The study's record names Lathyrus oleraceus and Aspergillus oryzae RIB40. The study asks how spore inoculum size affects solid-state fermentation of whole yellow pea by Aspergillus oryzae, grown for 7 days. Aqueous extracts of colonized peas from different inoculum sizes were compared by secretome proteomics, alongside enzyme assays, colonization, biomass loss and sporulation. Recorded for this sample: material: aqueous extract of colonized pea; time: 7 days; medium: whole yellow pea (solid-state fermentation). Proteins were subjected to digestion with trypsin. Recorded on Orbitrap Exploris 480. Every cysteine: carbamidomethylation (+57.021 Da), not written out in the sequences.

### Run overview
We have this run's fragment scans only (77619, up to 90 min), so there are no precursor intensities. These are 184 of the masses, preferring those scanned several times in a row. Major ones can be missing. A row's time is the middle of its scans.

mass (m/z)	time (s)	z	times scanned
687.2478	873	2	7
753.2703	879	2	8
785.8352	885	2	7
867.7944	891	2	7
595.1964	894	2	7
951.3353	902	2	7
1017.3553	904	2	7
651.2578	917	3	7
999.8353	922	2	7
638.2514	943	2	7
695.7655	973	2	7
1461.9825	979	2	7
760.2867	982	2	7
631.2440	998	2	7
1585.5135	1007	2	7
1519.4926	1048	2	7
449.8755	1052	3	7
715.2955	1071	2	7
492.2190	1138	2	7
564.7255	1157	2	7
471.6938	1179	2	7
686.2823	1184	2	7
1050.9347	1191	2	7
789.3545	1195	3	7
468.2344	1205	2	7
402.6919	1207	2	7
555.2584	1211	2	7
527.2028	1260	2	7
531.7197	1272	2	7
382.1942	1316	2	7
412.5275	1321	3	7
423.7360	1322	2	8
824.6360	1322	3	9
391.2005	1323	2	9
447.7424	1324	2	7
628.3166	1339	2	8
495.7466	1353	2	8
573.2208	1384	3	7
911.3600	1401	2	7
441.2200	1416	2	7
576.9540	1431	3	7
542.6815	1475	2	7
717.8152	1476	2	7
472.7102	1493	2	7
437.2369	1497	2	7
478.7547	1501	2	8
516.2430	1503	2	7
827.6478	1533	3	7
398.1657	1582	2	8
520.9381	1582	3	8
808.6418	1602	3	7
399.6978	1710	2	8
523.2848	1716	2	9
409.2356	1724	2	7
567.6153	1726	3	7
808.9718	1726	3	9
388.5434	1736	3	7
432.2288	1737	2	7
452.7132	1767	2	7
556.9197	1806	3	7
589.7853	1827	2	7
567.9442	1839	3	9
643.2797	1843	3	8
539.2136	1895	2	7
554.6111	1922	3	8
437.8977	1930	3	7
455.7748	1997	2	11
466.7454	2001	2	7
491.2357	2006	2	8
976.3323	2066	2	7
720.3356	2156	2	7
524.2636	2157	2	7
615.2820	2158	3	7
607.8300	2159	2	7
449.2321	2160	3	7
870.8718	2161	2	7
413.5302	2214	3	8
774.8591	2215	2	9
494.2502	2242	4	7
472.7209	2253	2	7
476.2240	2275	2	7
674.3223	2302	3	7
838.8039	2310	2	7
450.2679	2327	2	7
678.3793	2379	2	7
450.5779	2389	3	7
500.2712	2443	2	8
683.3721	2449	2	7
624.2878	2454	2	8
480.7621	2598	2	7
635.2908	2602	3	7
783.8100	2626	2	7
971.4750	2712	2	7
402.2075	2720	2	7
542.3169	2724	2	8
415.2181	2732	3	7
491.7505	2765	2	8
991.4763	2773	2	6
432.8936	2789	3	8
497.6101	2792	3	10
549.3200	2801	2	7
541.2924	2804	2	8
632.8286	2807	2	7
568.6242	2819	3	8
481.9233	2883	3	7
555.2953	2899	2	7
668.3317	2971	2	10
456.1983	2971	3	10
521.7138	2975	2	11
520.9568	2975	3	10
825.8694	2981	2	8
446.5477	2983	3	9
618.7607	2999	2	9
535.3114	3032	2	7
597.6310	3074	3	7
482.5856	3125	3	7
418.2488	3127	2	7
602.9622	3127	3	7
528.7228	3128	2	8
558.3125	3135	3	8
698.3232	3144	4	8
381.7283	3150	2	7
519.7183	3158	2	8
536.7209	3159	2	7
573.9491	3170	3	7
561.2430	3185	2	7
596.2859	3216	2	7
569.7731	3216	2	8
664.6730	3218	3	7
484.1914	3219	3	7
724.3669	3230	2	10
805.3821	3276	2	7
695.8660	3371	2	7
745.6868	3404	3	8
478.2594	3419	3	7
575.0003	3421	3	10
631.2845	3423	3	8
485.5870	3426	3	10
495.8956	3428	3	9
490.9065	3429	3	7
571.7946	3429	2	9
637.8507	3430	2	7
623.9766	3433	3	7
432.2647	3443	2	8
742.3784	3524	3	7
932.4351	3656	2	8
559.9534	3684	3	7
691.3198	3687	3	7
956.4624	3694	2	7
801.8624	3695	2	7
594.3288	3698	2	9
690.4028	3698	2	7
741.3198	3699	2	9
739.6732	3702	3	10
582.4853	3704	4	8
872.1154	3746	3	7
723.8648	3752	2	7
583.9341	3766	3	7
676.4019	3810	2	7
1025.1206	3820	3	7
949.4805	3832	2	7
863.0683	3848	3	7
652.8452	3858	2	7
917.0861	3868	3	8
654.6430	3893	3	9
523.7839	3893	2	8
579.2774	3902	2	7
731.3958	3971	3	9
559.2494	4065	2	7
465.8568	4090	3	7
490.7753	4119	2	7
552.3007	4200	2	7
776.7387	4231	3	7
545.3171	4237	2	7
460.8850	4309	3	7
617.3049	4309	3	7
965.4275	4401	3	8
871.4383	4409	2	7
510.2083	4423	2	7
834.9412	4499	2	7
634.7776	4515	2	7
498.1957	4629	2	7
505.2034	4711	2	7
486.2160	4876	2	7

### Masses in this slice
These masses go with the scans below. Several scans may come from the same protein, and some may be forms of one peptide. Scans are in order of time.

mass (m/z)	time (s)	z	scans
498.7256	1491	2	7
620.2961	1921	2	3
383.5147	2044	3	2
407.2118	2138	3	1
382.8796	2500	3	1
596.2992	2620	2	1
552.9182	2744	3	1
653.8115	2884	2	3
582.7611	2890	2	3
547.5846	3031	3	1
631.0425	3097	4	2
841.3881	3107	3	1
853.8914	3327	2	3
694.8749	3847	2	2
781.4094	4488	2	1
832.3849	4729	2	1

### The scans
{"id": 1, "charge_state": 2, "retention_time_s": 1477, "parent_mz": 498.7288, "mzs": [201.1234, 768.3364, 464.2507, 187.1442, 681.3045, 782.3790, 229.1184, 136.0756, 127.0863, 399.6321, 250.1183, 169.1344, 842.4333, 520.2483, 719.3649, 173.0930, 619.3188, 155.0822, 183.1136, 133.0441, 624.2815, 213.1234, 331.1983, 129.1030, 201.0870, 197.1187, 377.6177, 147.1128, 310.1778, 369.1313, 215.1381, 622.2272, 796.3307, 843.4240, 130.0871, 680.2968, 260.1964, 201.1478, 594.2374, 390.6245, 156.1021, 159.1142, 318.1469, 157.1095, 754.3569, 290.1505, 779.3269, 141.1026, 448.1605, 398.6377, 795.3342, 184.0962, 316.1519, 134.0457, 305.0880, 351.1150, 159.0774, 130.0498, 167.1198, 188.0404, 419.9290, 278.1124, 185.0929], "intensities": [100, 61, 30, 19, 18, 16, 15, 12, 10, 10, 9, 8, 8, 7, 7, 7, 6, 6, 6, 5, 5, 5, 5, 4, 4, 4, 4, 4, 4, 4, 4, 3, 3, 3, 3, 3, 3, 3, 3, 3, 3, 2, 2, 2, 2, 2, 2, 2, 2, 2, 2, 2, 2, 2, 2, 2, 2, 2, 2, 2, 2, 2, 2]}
Proposed sequence: DLSGCPGYK - highly likely, 90%
From: DNA, SC038 (AO090038000471, Q2U2F8)
Peak assignments: 127.0863 -> internal PG-28, 129.1030 -> y1-18, 130.0871 -> y1-17, 133.0441 -> imm. C(cam), 136.0756 -> imm. Y, 147.1128 -> y1, 155.0822 -> internal PG, 201.1234 -> a2, 229.1184 -> b2, 310.1778 -> y2, 316.1519 -> b3, 318.1469 -> internal PGY, 464.2507 -> y4, 624.2815 -> y5, 681.3045 -> y6, 768.3364 -> y7

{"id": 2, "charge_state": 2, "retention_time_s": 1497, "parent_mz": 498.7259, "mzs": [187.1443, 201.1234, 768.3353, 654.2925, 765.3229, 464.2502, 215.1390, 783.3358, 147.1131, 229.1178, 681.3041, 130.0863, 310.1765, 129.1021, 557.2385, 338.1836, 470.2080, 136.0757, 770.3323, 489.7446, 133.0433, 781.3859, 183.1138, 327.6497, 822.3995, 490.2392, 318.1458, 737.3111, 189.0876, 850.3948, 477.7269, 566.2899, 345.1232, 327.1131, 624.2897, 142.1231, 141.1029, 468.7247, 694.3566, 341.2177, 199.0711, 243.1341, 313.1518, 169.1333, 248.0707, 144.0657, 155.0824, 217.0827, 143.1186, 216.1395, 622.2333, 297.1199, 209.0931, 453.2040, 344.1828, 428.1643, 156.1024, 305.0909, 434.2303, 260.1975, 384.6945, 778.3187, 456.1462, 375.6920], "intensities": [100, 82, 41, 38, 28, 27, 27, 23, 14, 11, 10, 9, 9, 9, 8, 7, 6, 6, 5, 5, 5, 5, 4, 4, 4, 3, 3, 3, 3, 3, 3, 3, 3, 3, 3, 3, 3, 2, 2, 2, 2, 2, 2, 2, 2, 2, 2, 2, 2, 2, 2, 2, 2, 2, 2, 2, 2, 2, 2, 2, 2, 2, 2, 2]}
Same precursor as scan 1 and at about the same time. Recurring here: scan 1's b2, y1, y2, y4, y6 and y7.
Proposed sequence: DLSGCPGYK - almost certain, 99%
From: DNA, SC038 (AO090038000471, Q2U2F8)
Peak assignments: 129.1021 -> y1-18, 130.0863 -> y1-17, 133.0433 -> imm. C(cam), 136.0757 -> imm. Y, 147.1131 -> y1, 201.1234 -> a2, 229.1178 -> b2, 305.0909 -> internal SGC, 310.1765 -> y2, 318.1458 -> internal PGY, 464.2502 -> y4, 681.3041 -> y6, 768.3353 -> y7

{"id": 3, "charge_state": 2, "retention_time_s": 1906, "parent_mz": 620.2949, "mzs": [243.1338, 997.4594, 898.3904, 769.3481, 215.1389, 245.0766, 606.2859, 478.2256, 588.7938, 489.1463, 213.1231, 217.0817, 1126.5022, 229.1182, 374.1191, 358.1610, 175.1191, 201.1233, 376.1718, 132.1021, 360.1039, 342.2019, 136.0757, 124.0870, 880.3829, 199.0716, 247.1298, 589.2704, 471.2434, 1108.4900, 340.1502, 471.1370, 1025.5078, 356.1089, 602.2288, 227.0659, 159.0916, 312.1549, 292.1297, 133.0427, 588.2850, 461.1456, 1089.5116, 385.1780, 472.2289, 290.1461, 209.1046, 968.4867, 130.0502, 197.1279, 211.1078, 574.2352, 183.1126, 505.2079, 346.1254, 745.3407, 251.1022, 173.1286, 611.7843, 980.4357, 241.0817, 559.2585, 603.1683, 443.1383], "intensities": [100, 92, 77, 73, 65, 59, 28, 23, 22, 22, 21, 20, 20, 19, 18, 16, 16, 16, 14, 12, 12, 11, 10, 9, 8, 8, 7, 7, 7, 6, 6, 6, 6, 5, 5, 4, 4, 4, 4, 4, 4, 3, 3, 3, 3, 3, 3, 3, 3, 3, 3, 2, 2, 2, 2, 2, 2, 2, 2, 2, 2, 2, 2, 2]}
Proposed sequence: LEVEYQTSDR - almost certain, 99%
From: DNA, SC038 (AO090038000471, Q2U2F8)
Peak assignments: 136.0757 -> imm. Y, 175.1191 -> y1, 201.1233 -> internal EV-28, 211.1078 -> internal EV-18, 215.1389 -> a2, 229.1182 -> internal EV, 243.1338 -> b2, 290.1461 -> y2, 292.1297 -> internal YQ, 340.1502 -> internal EVE-18, 342.2019 -> b3, 358.1610 -> internal EVE, 376.1718 -> y6-18^2, 385.1780 -> y6^2, 471.2434 -> b4, 478.2256 -> y4, 606.2859 -> y5, 611.7843 -> parent-17^2, 745.3407 -> b6-17, 769.3481 -> y6, 880.3829 -> y7-18, 898.3904 -> y7, 980.4357 -> y8-17, 997.4594 -> y8, 1108.4900 -> y9-18, 1126.5022 -> y9

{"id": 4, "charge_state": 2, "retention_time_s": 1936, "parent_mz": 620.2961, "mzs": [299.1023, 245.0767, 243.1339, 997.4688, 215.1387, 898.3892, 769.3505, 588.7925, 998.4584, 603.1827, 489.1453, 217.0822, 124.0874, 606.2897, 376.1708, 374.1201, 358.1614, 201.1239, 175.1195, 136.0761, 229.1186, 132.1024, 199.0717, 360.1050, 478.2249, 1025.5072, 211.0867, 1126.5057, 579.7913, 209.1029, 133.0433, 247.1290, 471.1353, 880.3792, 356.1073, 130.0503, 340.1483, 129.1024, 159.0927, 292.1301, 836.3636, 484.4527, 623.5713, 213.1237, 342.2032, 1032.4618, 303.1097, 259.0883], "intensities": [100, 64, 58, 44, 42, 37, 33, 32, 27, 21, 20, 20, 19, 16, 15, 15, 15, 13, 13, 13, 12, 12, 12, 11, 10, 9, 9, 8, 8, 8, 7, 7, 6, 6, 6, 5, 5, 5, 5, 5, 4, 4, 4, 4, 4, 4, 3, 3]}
The same precursor as scan 3 and at about the same time. Recurring here: that scan's b3, y1, y4, y5, y6, y7, y8 and y9.
Proposed sequence: LEVEYQTSDR - almost certain, 99%
From: DNA, SC038 (AO090038000471, Q2U2F8)
Peak assignments: 136.0761 -> imm. Y, 175.1195 -> y1, 215.1387 -> a2, 243.1339 -> b2, 342.2032 -> b3, 358.1614 -> internal EVE, 376.1708 -> y6-18^2, 478.2249 -> y4, 606.2897 -> y5, 769.3505 -> y6, 880.3792 -> y7-18, 898.3892 -> y7, 997.4688 -> y8, 1126.5057 -> y9

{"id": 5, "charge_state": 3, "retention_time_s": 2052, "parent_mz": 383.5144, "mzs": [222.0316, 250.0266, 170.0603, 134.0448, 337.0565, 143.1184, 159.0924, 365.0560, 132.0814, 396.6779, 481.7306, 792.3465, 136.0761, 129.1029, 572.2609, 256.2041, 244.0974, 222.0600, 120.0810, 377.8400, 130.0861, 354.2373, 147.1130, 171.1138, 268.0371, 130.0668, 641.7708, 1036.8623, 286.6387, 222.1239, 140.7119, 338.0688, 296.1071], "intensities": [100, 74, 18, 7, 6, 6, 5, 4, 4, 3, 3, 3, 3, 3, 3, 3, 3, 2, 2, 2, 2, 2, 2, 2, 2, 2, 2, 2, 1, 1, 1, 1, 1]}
Proposed sequence: WGLGYHQCK - highly likely, 85%
From: DNA, SC038 (AO090038000471, Q2U2F8)
Peak assignments: 129.1029 -> y1-18, 130.0861 -> y1-17, 136.0761 -> imm. Y, 147.1130 -> y1, 159.0924 -> imm. W, 377.8400 -> parent-17^3, 396.6779 -> y6^2, 481.7306 -> y8^2, 572.2609 -> y4, 792.3465 -> y6

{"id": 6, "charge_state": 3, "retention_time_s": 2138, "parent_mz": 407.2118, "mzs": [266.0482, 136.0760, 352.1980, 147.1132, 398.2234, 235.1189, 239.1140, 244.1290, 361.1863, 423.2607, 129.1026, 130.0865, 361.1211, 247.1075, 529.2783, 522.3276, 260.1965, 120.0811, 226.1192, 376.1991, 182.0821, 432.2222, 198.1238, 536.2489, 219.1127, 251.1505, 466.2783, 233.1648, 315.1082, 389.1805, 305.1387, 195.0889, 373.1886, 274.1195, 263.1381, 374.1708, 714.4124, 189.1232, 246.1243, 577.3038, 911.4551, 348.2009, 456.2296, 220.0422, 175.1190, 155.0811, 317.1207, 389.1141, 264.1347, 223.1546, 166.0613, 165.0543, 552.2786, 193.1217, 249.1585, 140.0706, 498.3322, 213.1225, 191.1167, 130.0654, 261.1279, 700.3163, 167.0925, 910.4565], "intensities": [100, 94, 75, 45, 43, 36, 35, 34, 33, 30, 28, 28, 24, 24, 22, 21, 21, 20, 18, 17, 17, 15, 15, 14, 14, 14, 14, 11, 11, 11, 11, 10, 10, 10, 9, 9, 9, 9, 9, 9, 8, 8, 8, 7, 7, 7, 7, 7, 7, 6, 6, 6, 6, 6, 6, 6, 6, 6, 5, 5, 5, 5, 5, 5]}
Proposed sequence: THLPQNPHLY - almost certain, 99%
From: DNA, SC038 (AO090038000471, Q2U2F8)
Peak assignments: 136.0760 -> imm. Y, 182.0821 -> y1, 239.1140 -> b2, 348.2009 -> internal HLP, 352.1980 -> b3, 432.2222 -> y3, 529.2783 -> y4, 577.3038 -> b5

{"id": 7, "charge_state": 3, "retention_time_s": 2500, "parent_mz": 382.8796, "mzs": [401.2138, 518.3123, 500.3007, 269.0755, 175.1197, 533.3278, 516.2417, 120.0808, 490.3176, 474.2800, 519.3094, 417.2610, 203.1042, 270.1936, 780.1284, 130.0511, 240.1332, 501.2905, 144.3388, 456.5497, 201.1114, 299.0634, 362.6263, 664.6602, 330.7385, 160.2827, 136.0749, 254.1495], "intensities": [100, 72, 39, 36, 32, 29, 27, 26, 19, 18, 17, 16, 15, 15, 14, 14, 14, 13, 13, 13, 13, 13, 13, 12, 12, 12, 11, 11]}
Proposed sequence: RIFTIDPER - almost certain, 99%
From: DNA, SC038 (AO090038000471, Q2U2F8)
Peak assignments: 120.0808 -> imm. F, 175.1197 -> y1, 201.1114 -> y3^2, 270.1936 -> b2, 401.2138 -> y3, 417.2610 -> b3, 490.3176 -> a4, 500.3007 -> b4-18, 501.2905 -> b4-17, 516.2417 -> y4, 518.3123 -> b4

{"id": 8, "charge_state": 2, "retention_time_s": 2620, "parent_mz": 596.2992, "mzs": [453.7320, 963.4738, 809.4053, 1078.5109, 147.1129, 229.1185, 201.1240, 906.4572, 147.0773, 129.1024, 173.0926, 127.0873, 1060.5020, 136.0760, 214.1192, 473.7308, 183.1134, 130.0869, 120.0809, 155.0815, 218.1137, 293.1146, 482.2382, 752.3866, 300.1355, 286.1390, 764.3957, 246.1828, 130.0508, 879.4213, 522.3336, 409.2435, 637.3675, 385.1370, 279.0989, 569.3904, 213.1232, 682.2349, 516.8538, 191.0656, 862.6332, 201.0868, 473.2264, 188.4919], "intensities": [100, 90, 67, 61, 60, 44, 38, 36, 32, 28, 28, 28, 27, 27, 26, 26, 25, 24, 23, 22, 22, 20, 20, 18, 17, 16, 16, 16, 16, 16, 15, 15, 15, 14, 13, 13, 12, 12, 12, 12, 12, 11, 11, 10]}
Proposed sequence: LDGPGDDLYVK - almost certain, 99%
From: DNA, SC038 (AO090038000471, Q2U2F8)
Peak assignments: 127.0873 -> internal GP-28, 129.1024 -> y1-18, 130.0869 -> y1-17, 136.0760 -> imm. Y, 147.1129 -> y1, 155.0815 -> internal GP, 201.1240 -> a2, 229.1185 -> b2, 246.1828 -> y2, 286.1390 -> b3, 385.1370 -> internal PGDD, 409.2435 -> y3, 453.7320 -> y8^2, 473.7308 -> y9-17^2, 482.2382 -> y9^2, 522.3336 -> y4, 637.3675 -> y5, 752.3866 -> y6, 809.4053 -> y7, 906.4572 -> y8, 963.4738 -> y9, 1060.5020 -> y10-18, 1078.5109 -> y10

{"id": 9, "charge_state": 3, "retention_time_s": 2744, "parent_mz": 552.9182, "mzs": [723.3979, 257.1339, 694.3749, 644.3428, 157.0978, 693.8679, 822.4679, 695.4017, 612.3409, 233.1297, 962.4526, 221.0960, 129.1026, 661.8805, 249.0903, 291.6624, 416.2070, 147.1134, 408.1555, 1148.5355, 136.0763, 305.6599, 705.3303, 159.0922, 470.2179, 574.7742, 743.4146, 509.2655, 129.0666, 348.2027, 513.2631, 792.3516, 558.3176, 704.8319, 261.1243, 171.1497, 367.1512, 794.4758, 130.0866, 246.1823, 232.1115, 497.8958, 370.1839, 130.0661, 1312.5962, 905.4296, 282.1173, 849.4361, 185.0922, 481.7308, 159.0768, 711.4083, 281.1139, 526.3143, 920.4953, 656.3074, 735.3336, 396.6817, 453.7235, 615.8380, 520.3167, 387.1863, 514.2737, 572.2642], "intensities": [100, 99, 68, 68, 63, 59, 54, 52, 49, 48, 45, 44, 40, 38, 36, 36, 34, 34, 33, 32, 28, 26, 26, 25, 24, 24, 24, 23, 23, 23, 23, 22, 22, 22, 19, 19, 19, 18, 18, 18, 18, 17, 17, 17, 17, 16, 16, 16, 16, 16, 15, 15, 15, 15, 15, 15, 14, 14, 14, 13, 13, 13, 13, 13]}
Compared with scan 5, the neutral mass is about 508.21 Da heavier. The peaks in common include scan 5's y1, y4, y6, y6^2 and y8^2.
Proposed sequence: M(+15.99)TPYWGLGYHQCK - highly likely, 90%
From: DNA, SC038 (AO090038000471, Q2U2F8)
Peak assignments: 129.1026 -> y1-18, 130.0866 -> y1-17, 136.0763 -> imm. Y, 147.1134 -> y1, 159.0922 -> imm. W, 185.0922 -> b2-64, 221.0960 -> a2, 249.0903 -> b2, 396.6817 -> y6^2, 481.7308 -> y8^2, 572.2642 -> y4, 574.7742 -> y9^2, 656.3074 -> y10^2, 704.8319 -> y11^2, 705.3303 -> y11^2 iso1, 735.3336 -> y5, 792.3516 -> y6, 905.4296 -> y7, 962.4526 -> y8, 1148.5355 -> y9

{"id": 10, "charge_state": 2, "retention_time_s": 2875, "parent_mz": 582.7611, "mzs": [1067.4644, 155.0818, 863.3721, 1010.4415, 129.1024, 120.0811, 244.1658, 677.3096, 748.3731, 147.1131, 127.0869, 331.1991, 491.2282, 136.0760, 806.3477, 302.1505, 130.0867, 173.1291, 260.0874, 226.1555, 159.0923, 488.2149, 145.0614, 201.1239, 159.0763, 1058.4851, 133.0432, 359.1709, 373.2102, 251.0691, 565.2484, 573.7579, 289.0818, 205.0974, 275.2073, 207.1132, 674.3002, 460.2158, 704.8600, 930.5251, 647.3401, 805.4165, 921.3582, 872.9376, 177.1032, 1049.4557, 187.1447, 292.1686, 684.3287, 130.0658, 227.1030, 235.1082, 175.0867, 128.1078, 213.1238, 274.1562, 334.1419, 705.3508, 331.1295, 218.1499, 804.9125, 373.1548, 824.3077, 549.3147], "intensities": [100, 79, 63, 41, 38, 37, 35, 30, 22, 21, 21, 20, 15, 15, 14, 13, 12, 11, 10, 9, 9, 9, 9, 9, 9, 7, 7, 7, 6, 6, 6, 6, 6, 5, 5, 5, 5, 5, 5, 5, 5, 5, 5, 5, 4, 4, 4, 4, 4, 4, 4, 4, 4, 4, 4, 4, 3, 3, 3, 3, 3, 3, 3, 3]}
Proposed sequence: PGFGEWCSPK - almost certain, 99%
From: DNA, SC038 (AO090038000471, Q2U2F8)
Peak assignments: 120.0811 -> imm. F, 127.0869 -> a2, 129.1024 -> y1-18, 130.0867 -> y1-17, 133.0432 -> imm. C(cam), 147.1131 -> y1, 155.0818 -> b2, 159.0923 -> imm. W, 177.1032 -> internal GF-28, 205.0974 -> internal GF, 226.1555 -> y2-18, 244.1658 -> y2, 274.1562 -> a3, 302.1505 -> b3, 331.1991 -> y3, 334.1419 -> internal FGE, 359.1709 -> b4, 488.2149 -> b5, 491.2282 -> y4, 573.7579 -> parent-18^2, 674.3002 -> b6, 677.3096 -> y5, 806.3477 -> y6, 863.3721 -> y7, 921.3582 -> b8, 1010.4415 -> y8, 1049.4557 -> y9-18, 1067.4644 -> y9

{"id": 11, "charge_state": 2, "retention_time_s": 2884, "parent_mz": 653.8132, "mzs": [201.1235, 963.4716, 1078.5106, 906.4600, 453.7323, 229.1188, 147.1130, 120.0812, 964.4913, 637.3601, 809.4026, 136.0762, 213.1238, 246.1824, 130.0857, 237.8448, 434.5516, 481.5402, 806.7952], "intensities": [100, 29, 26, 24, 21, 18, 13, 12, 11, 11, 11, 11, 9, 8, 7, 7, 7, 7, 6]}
Compared with scan 8, this peptide measures about 115.03 Da heavier. The peaks in common include scan 8's y1, y2, y5, y7, y8, y8^2, y9 and y10.
Proposed sequence: DLDGPGDDLYVK - almost certain, 99%
From: DNA, SC038 (AO090038000471, Q2U2F8)
Peak assignments: 130.0857 -> y1-17, 136.0762 -> imm. Y, 147.1130 -> y1, 201.1235 -> a2, 229.1188 -> b2, 246.1824 -> y2, 453.7323 -> y8^2, 637.3601 -> y5, 809.4026 -> y7, 906.4600 -> y8, 963.4716 -> y9, 1078.5106 -> y10

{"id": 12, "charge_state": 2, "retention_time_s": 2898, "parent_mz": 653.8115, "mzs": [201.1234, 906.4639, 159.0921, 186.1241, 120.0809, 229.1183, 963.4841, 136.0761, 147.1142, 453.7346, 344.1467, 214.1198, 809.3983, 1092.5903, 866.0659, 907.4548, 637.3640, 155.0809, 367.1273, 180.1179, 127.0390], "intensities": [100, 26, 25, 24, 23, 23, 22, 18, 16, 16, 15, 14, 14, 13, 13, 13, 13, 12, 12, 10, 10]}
The same precursor as scan 11 and at about the same time. Recurring here: that scan's b2, y1, y5, y7, y8, y8^2 and y9.
Proposed sequence: DLDGPGDDLYVK - almost certain, 99%
From: DNA, SC038 (AO090038000471, Q2U2F8)
Peak assignments: 136.0761 -> imm. Y, 147.1142 -> y1, 155.0809 -> internal GP, 201.1234 -> a2, 229.1183 -> b2, 344.1467 -> b3, 453.7346 -> y8^2, 637.3640 -> y5, 809.3983 -> y7, 906.4639 -> y8, 963.4841 -> y9

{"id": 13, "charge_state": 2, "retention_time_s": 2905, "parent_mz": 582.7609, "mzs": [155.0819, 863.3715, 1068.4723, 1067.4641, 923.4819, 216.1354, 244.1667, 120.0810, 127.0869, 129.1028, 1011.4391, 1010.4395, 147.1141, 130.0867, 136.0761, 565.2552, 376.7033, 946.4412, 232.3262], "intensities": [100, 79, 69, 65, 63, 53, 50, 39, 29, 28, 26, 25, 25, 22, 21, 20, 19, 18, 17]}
The same precursor as scan 10 and at about the same time. Shared peaks include scan 10's b2, y1, y2, y7, y8 and y9.
Proposed sequence: PGFGEWCSPK - almost certain, 99%
From: DNA, SC038 (AO090038000471, Q2U2F8)
Peak assignments: 120.0810 -> imm. F, 127.0869 -> a2, 129.1028 -> y1-18, 130.0867 -> y1-17, 147.1141 -> y1, 155.0819 -> b2, 244.1667 -> y2, 863.3715 -> y7, 1010.4395 -> y8, 1011.4391 -> y8 iso1, 1067.4641 -> y9, 1068.4723 -> y9 iso1

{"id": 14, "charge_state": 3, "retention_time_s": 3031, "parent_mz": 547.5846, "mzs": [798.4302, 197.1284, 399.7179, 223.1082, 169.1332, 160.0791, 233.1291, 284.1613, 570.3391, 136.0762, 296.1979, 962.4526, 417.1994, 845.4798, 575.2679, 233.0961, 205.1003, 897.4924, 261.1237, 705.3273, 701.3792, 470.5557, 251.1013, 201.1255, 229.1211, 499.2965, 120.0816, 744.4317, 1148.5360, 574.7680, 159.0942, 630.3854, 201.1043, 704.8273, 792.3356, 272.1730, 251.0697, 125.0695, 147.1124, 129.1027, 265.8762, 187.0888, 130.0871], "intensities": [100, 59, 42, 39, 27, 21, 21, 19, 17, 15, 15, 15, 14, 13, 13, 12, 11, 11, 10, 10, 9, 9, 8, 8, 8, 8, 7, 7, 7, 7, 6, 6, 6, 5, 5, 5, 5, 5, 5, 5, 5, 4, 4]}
Compared with scan 9, the neutral mass is about 16.00 Da lighter. The peaks in common include that scan's y1, y6, y8, y9, y9^2 and y11^2. Moved by the same mass: scan 9's b2 to 233.0961.
Proposed sequence: MTPYWGLGYHQCK - highly likely, 85%
From: DNA, SC038 (AO090038000471, Q2U2F8)
Peak assignments: 129.1027 -> y1-18, 130.0871 -> y1-17, 136.0762 -> imm. Y, 147.1124 -> y1, 159.0942 -> imm. W, 205.1003 -> a2, 233.0961 -> b2, 574.7680 -> y9^2, 704.8273 -> y11^2, 792.3356 -> y6, 962.4526 -> y8, 1148.5360 -> y9

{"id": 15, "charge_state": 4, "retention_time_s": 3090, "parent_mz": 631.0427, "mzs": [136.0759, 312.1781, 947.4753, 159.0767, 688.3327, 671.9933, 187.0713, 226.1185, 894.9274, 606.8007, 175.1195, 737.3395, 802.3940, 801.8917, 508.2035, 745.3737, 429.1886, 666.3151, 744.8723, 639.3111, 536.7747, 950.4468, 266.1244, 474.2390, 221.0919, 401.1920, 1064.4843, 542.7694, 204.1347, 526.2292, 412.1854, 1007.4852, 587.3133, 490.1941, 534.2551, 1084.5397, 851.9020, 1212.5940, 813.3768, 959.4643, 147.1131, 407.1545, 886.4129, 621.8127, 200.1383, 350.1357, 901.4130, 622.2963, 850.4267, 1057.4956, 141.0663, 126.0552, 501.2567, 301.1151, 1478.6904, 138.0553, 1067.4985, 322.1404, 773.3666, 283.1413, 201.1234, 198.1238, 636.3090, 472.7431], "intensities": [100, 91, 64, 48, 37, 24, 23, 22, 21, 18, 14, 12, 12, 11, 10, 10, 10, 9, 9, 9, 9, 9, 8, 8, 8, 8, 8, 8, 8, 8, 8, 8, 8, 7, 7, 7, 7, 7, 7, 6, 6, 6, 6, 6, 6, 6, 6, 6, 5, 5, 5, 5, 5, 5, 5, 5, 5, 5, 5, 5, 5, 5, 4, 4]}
Proposed sequence: DAYGTPQGENLYGAHPIYFDHR - almost certain, 99%
From: DNA, SC038 (AO090038000471, Q2U2F8)
Peak assignments: 136.0759 -> imm. Y, 159.0767 -> a2, 175.1195 -> y1, 187.0713 -> b2, 198.1238 -> internal PQ-28, 221.0919 -> internal YG, 226.1185 -> internal PQ, 266.1244 -> internal GAH, 283.1413 -> internal PQG, 301.1151 -> internal GEN, 312.1781 -> y2, 322.1404 -> a3, 350.1357 -> b3, 407.1545 -> b4, 412.1854 -> internal PQGE, 429.1886 -> internal YGAH, 474.2390 -> y7^2, 490.1941 -> b5-18, 508.2035 -> b5, 526.2292 -> internal PQGEN, 534.2551 -> y8-17^2, 542.7694 -> y8^2, 606.8007 -> y10^2, 636.3090 -> internal PIYFD, 639.3111 -> internal PQGENL, 671.9933 -> y17^3, 688.3327 -> y11^2, 737.3395 -> y5, 744.8723 -> y12^2, 745.3737 -> y12^2 iso1, 773.3666 -> internal PIYFDH, 801.8917 -> y13^2, 802.3940 -> y13^2 iso1, 850.4267 -> y6, 886.4129 -> y15-17^2, 894.9274 -> y15^2, 947.4753 -> y7, 950.4468 -> y16-17^2, 1007.4852 -> y17^2, 1067.4985 -> y8-17, 1084.5397 -> y8, 1212.5940 -> y10

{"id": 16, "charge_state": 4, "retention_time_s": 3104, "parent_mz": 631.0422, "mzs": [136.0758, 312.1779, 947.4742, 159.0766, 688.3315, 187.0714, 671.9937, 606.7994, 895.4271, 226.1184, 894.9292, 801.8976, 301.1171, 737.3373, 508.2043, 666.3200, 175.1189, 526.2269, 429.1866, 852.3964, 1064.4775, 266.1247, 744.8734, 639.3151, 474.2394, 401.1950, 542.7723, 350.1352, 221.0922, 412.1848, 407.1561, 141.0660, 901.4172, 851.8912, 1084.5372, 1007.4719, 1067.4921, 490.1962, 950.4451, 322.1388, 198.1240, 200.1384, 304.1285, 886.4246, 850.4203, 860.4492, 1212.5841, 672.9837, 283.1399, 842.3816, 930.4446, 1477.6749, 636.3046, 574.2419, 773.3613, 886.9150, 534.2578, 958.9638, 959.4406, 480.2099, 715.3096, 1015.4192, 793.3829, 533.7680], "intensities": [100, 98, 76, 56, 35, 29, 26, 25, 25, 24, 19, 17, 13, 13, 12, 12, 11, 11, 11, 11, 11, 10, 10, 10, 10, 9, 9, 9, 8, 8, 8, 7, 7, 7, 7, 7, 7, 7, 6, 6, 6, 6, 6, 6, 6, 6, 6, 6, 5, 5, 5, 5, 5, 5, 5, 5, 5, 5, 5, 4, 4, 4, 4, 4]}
The same precursor as scan 15 and at about the same time. The peaks in common include scan 15's y8^2, y10, y10^2, y11^2, y12^2, y13^2, y15^2 and y17^3.
Proposed sequence: DAYGTPQGENLYGAHPIYFDHR - almost certain, 99%
From: DNA, SC038 (AO090038000471, Q2U2F8)
Peak assignments: 136.0758 -> imm. Y, 159.0766 -> a2, 175.1189 -> y1, 187.0714 -> b2, 198.1240 -> internal PQ-28, 221.0922 -> internal YG, 226.1184 -> internal PQ, 266.1247 -> internal GAH, 283.1399 -> internal PQG, 301.1171 -> internal GEN, 312.1779 -> y2, 322.1388 -> a3, 350.1352 -> b3, 407.1561 -> b4, 412.1848 -> internal PQGE, 429.1866 -> internal YGAH, 474.2394 -> y7^2, 480.2099 -> a5, 490.1962 -> b5-18, 508.2043 -> b5, 526.2269 -> internal PQGEN, 533.7680 -> y8-18^2, 534.2578 -> y8-17^2, 542.7723 -> y8^2, 606.7994 -> y10^2, 636.3046 -> internal PIYFD, 639.3151 -> internal PQGENL, 671.9937 -> y17^3, 688.3315 -> y11^2, 715.3096 -> b7-18, 737.3373 -> y5, 744.8734 -> y12^2, 773.3613 -> internal PIYFDH, 793.3829 -> y13-17^2, 801.8976 -> y13^2, 850.4203 -> y6, 894.9292 -> y15^2, 895.4271 -> y15^2 iso1, 930.4446 -> y7-17, 947.4742 -> y7, 950.4451 -> y16-17^2, 958.9638 -> y16^2, 1015.4192 -> b10-18, 1084.5372 -> y8, 1212.5841 -> y10

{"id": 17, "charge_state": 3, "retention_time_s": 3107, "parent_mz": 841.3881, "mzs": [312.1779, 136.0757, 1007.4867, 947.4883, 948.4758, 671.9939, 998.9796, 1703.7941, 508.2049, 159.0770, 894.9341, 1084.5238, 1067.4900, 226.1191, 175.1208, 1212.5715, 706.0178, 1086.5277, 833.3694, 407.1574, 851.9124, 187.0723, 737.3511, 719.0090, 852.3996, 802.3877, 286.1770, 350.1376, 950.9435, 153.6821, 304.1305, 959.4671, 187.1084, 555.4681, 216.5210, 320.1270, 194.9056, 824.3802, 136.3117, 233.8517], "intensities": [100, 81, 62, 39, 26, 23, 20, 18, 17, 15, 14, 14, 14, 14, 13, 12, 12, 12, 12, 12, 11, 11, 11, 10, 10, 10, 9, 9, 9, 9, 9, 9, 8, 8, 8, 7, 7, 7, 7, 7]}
Proposed sequence: DAYGTPQGENLYGAHPIYFDHR via the M+1 peak - almost certain, 99%
From: DNA, SC038 (AO090038000471, Q2U2F8)
Peak assignments: 136.0757 -> imm. Y, 159.0770 -> a2, 175.1208 -> y1, 187.0723 -> b2, 226.1191 -> internal PQ, 312.1779 -> y2, 350.1376 -> b3, 407.1574 -> b4, 508.2049 -> b5, 737.3511 -> y5, 894.9341 -> y15^2, 947.4883 -> y7, 998.9796 -> y17-17^2, 1007.4867 -> y17^2, 1067.4900 -> y8-17, 1084.5238 -> y8, 1086.5277 -> y19^2, 1212.5715 -> y10

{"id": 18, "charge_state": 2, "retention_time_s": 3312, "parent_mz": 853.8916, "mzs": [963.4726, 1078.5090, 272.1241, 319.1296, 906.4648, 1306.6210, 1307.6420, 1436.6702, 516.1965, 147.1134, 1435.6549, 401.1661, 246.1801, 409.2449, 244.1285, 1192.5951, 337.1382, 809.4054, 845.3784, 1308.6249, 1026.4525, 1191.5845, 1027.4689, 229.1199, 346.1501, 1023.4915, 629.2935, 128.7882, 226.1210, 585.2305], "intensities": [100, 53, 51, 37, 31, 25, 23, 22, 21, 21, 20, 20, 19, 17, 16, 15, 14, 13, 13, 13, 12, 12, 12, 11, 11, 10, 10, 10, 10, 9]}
Relative to scan 11, the neutral mass is about 400.16 Da heavier. Recurring here: scan 11's y1, y2, y7, y8, y9 and y10.
Proposed sequence: DGVEDLDGPGDDLYVK - almost certain, 99%
From: DNA, SC038 (AO090038000471, Q2U2F8)
Peak assignments: 147.1134 -> y1, 229.1199 -> internal VE, 244.1285 -> a3, 246.1801 -> y2, 272.1241 -> b3, 401.1661 -> b4, 409.2449 -> y3, 516.1965 -> b5, 809.4054 -> y7, 845.3784 -> parent-17^2, 906.4648 -> y8, 963.4726 -> y9, 1078.5090 -> y10, 1191.5845 -> y11, 1192.5951 -> y11 iso1, 1306.6210 -> y12, 1435.6549 -> y13, 1436.6702 -> y13 iso1

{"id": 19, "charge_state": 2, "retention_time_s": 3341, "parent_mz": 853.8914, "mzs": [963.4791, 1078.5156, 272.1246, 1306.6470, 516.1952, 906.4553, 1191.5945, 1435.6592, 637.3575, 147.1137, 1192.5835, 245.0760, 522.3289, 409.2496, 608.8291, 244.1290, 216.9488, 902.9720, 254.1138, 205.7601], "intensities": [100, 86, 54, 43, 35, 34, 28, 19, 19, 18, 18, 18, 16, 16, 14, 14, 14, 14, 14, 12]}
Same precursor as scan 18 and at about the same time. Recurring here: that scan's b5, y1, y3, y8, y9, y10, y11 and y13.
Proposed sequence: DGVEDLDGPGDDLYVK - almost certain, 99%
From: DNA, SC038 (AO090038000471, Q2U2F8)
Peak assignments: 147.1137 -> y1, 244.1290 -> a3, 245.0760 -> internal ED, 254.1138 -> b3-18, 272.1246 -> b3, 409.2496 -> y3, 516.1952 -> b5, 522.3289 -> y4, 637.3575 -> y5, 906.4553 -> y8, 963.4791 -> y9, 1078.5156 -> y10, 1191.5945 -> y11, 1435.6592 -> y13

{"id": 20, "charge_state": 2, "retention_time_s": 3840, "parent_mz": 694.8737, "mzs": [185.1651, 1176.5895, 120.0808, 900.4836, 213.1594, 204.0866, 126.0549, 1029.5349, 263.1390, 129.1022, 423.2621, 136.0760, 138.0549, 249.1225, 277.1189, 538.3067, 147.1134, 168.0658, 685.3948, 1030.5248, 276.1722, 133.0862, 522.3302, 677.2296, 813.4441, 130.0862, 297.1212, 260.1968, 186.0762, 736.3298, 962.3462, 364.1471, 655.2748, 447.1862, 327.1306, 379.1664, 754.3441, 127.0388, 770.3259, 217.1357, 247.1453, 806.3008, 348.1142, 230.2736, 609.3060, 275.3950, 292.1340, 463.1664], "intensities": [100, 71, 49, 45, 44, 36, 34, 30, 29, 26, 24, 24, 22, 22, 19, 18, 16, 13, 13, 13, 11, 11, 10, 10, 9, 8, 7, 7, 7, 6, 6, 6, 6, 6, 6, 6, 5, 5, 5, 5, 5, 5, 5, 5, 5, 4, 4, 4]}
Proposed sequence: LVFESQYVYLK - almost certain, 99%
From: DNA, SC038 (AO090038000471, Q2U2F8)
Peak assignments: 120.0808 -> imm. F, 129.1022 -> y1-18, 130.0862 -> y1-17, 136.0760 -> imm. Y, 147.1134 -> y1, 185.1651 -> a2, 213.1594 -> b2, 247.1453 -> internal VF, 249.1225 -> internal FE-28, 260.1968 -> y2, 263.1390 -> internal YV, 277.1189 -> internal FE, 423.2621 -> y3, 522.3302 -> y4, 685.3948 -> y5, 813.4441 -> y6, 900.4836 -> y7, 1029.5349 -> y8, 1176.5895 -> y9

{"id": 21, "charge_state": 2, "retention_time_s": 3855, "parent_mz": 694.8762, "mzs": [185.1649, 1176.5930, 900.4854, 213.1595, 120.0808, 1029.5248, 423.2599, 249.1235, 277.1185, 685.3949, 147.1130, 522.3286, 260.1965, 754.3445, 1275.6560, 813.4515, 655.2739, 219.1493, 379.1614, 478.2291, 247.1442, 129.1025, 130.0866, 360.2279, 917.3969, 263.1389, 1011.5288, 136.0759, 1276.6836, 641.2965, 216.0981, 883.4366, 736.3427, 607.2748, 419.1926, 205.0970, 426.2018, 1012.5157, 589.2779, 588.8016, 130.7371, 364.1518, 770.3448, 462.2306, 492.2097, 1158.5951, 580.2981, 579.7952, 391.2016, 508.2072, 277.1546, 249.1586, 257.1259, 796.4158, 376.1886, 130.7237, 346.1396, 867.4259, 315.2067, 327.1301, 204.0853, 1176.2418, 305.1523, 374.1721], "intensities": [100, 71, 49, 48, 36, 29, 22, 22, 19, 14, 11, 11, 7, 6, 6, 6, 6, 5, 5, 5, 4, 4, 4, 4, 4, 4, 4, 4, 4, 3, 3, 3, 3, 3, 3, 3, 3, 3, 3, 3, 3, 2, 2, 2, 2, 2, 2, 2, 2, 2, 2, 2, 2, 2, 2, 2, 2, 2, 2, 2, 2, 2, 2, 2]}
The same precursor as scan 20 and at about the same time. Recurring here: that scan's y2, y3, y4, y5, y6, y7, y8 and y9.
Proposed sequence: LVFESQYVYLK - almost certain, 99%
From: DNA, SC038 (AO090038000471, Q2U2F8)
Peak assignments: 120.0808 -> imm. F, 129.1025 -> y1-18, 130.0866 -> y1-17, 136.0759 -> imm. Y, 147.1130 -> y1, 185.1649 -> a2, 213.1595 -> b2, 216.0981 -> internal SQ, 219.1493 -> internal VF-28, 247.1442 -> internal VF, 249.1235 -> internal FE-28, 249.1586 -> internal YL-28, 260.1965 -> y2, 263.1389 -> internal YV, 277.1185 -> internal FE, 277.1546 -> internal YL, 346.1396 -> internal FES-18, 360.2279 -> b3, 364.1518 -> internal FES, 376.1886 -> internal VFE, 379.1614 -> internal SQY, 423.2599 -> y3, 426.2018 -> internal YVY, 478.2291 -> internal SQYV, 492.2097 -> internal FESQ, 508.2072 -> internal ESQY, 522.3286 -> y4, 579.7952 -> y9-18^2, 580.2981 -> y9-18^2 iso1, 588.8016 -> y9^2, 685.3949 -> y5, 813.4515 -> y6, 867.4259 -> b7, 900.4854 -> y7, 1029.5248 -> y8, 1176.5930 -> y9, 1275.6560 -> y10

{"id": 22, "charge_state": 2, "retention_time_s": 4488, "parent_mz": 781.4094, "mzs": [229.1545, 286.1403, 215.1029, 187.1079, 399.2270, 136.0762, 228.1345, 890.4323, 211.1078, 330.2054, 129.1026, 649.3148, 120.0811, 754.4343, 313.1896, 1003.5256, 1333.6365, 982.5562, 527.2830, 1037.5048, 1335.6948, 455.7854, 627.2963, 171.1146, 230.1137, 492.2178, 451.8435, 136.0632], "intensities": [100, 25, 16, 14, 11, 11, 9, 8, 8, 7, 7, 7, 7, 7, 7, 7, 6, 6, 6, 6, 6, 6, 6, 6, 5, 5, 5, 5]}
Proposed sequence: DVAIQYAEITQTPL - almost certain, 99%
From: DNA, SC038 (AO090038000471, Q2U2F8)
Peak assignments: 136.0762 -> imm. Y, 171.1146 -> internal VA, 187.1079 -> a2, 215.1029 -> b2, 229.1545 -> y2, 230.1137 -> internal TQ, 286.1403 -> b3, 313.1896 -> internal AIQ, 330.2054 -> y3, 399.2270 -> b4, 527.2830 -> b5, 890.4323 -> b8, 1003.5256 -> b9

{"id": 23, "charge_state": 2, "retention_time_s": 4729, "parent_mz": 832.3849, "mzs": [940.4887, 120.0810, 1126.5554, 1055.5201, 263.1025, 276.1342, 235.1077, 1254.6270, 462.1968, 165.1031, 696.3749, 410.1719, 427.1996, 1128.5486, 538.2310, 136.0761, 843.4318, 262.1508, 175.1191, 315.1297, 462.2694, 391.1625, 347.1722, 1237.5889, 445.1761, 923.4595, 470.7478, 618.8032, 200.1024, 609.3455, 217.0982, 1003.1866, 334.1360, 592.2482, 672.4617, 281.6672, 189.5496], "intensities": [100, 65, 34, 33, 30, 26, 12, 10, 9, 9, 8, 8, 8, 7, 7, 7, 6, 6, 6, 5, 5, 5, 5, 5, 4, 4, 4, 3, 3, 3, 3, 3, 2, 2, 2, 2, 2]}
Proposed sequence: FDFQADPFSFTVSR - highly likely, 90%
From: DNA, SC038 (AO090038000471, Q2U2F8)
Peak assignments: 120.0810 -> imm. F, 175.1191 -> y1, 200.1024 -> internal QA, 235.1077 -> a2, 262.1508 -> y2, 263.1025 -> b2, 276.1342 -> internal FQ, 315.1297 -> internal QAD, 347.1722 -> internal FQA, 391.1625 -> internal DFQ, 410.1719 -> b3, 462.1968 -> internal DFQA, 462.2694 -> y4, 470.7478 -> y8^2, 538.2310 -> b4, 592.2482 -> b5-17, 609.3455 -> y5, 618.8032 -> y11-18^2, 696.3749 -> y6, 843.4318 -> y7, 923.4595 -> y8-17, 940.4887 -> y8, 1055.5201 -> y9, 1126.5554 -> y10, 1237.5889 -> y11-17, 1254.6270 -> y11

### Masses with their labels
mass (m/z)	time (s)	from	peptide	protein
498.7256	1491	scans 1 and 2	DLSGCPGYK	DNA, SC038 (Q2U2F8)
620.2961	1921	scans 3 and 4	LEVEYQTSDR	DNA, SC038 (Q2U2F8)
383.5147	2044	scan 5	WGLGYHQCK	DNA, SC038 (Q2U2F8)
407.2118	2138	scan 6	THLPQNPHLY	DNA, SC038 (Q2U2F8)
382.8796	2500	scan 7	RIFTIDPER	DNA, SC038 (Q2U2F8)
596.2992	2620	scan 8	LDGPGDDLYVK	DNA, SC038 (Q2U2F8)
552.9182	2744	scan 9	M(+15.99)TPYWGLGYHQCK	DNA, SC038 (Q2U2F8)
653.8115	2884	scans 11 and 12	DLDGPGDDLYVK	DNA, SC038 (Q2U2F8)
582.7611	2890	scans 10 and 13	PGFGEWCSPK	DNA, SC038 (Q2U2F8)
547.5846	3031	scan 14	MTPYWGLGYHQCK	DNA, SC038 (Q2U2F8)
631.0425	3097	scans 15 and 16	DAYGTPQGENLYGAHPIYFDHR	DNA, SC038 (Q2U2F8)
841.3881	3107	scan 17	DAYGTPQGENLYGAHPIYFDHR via the M+1 peak	DNA, SC038 (Q2U2F8)
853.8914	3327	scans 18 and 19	DGVEDLDGPGDDLYVK	DNA, SC038 (Q2U2F8)
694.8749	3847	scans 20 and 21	LVFESQYVYLK	DNA, SC038 (Q2U2F8)
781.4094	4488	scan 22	DVAIQYAEITQTPL	DNA, SC038 (Q2U2F8)
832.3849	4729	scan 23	FDFQADPFSFTVSR	DNA, SC038 (Q2U2F8)

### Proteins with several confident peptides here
- Scans 1, 2, 3, 4, 5, 6, 7, 8, 9, 10, 11, 12, 13, 14, 15, 16, 17, 18, 19, 20, 21, 22 and 23: 14 peptides of DNA, SC038 (AO090038000471, Q2U2F8). These scans cover residues 23-47, 81-90, 113-122, 128-141, 156-176, 200-221, 269-295 and 332-340 of its 963 residues.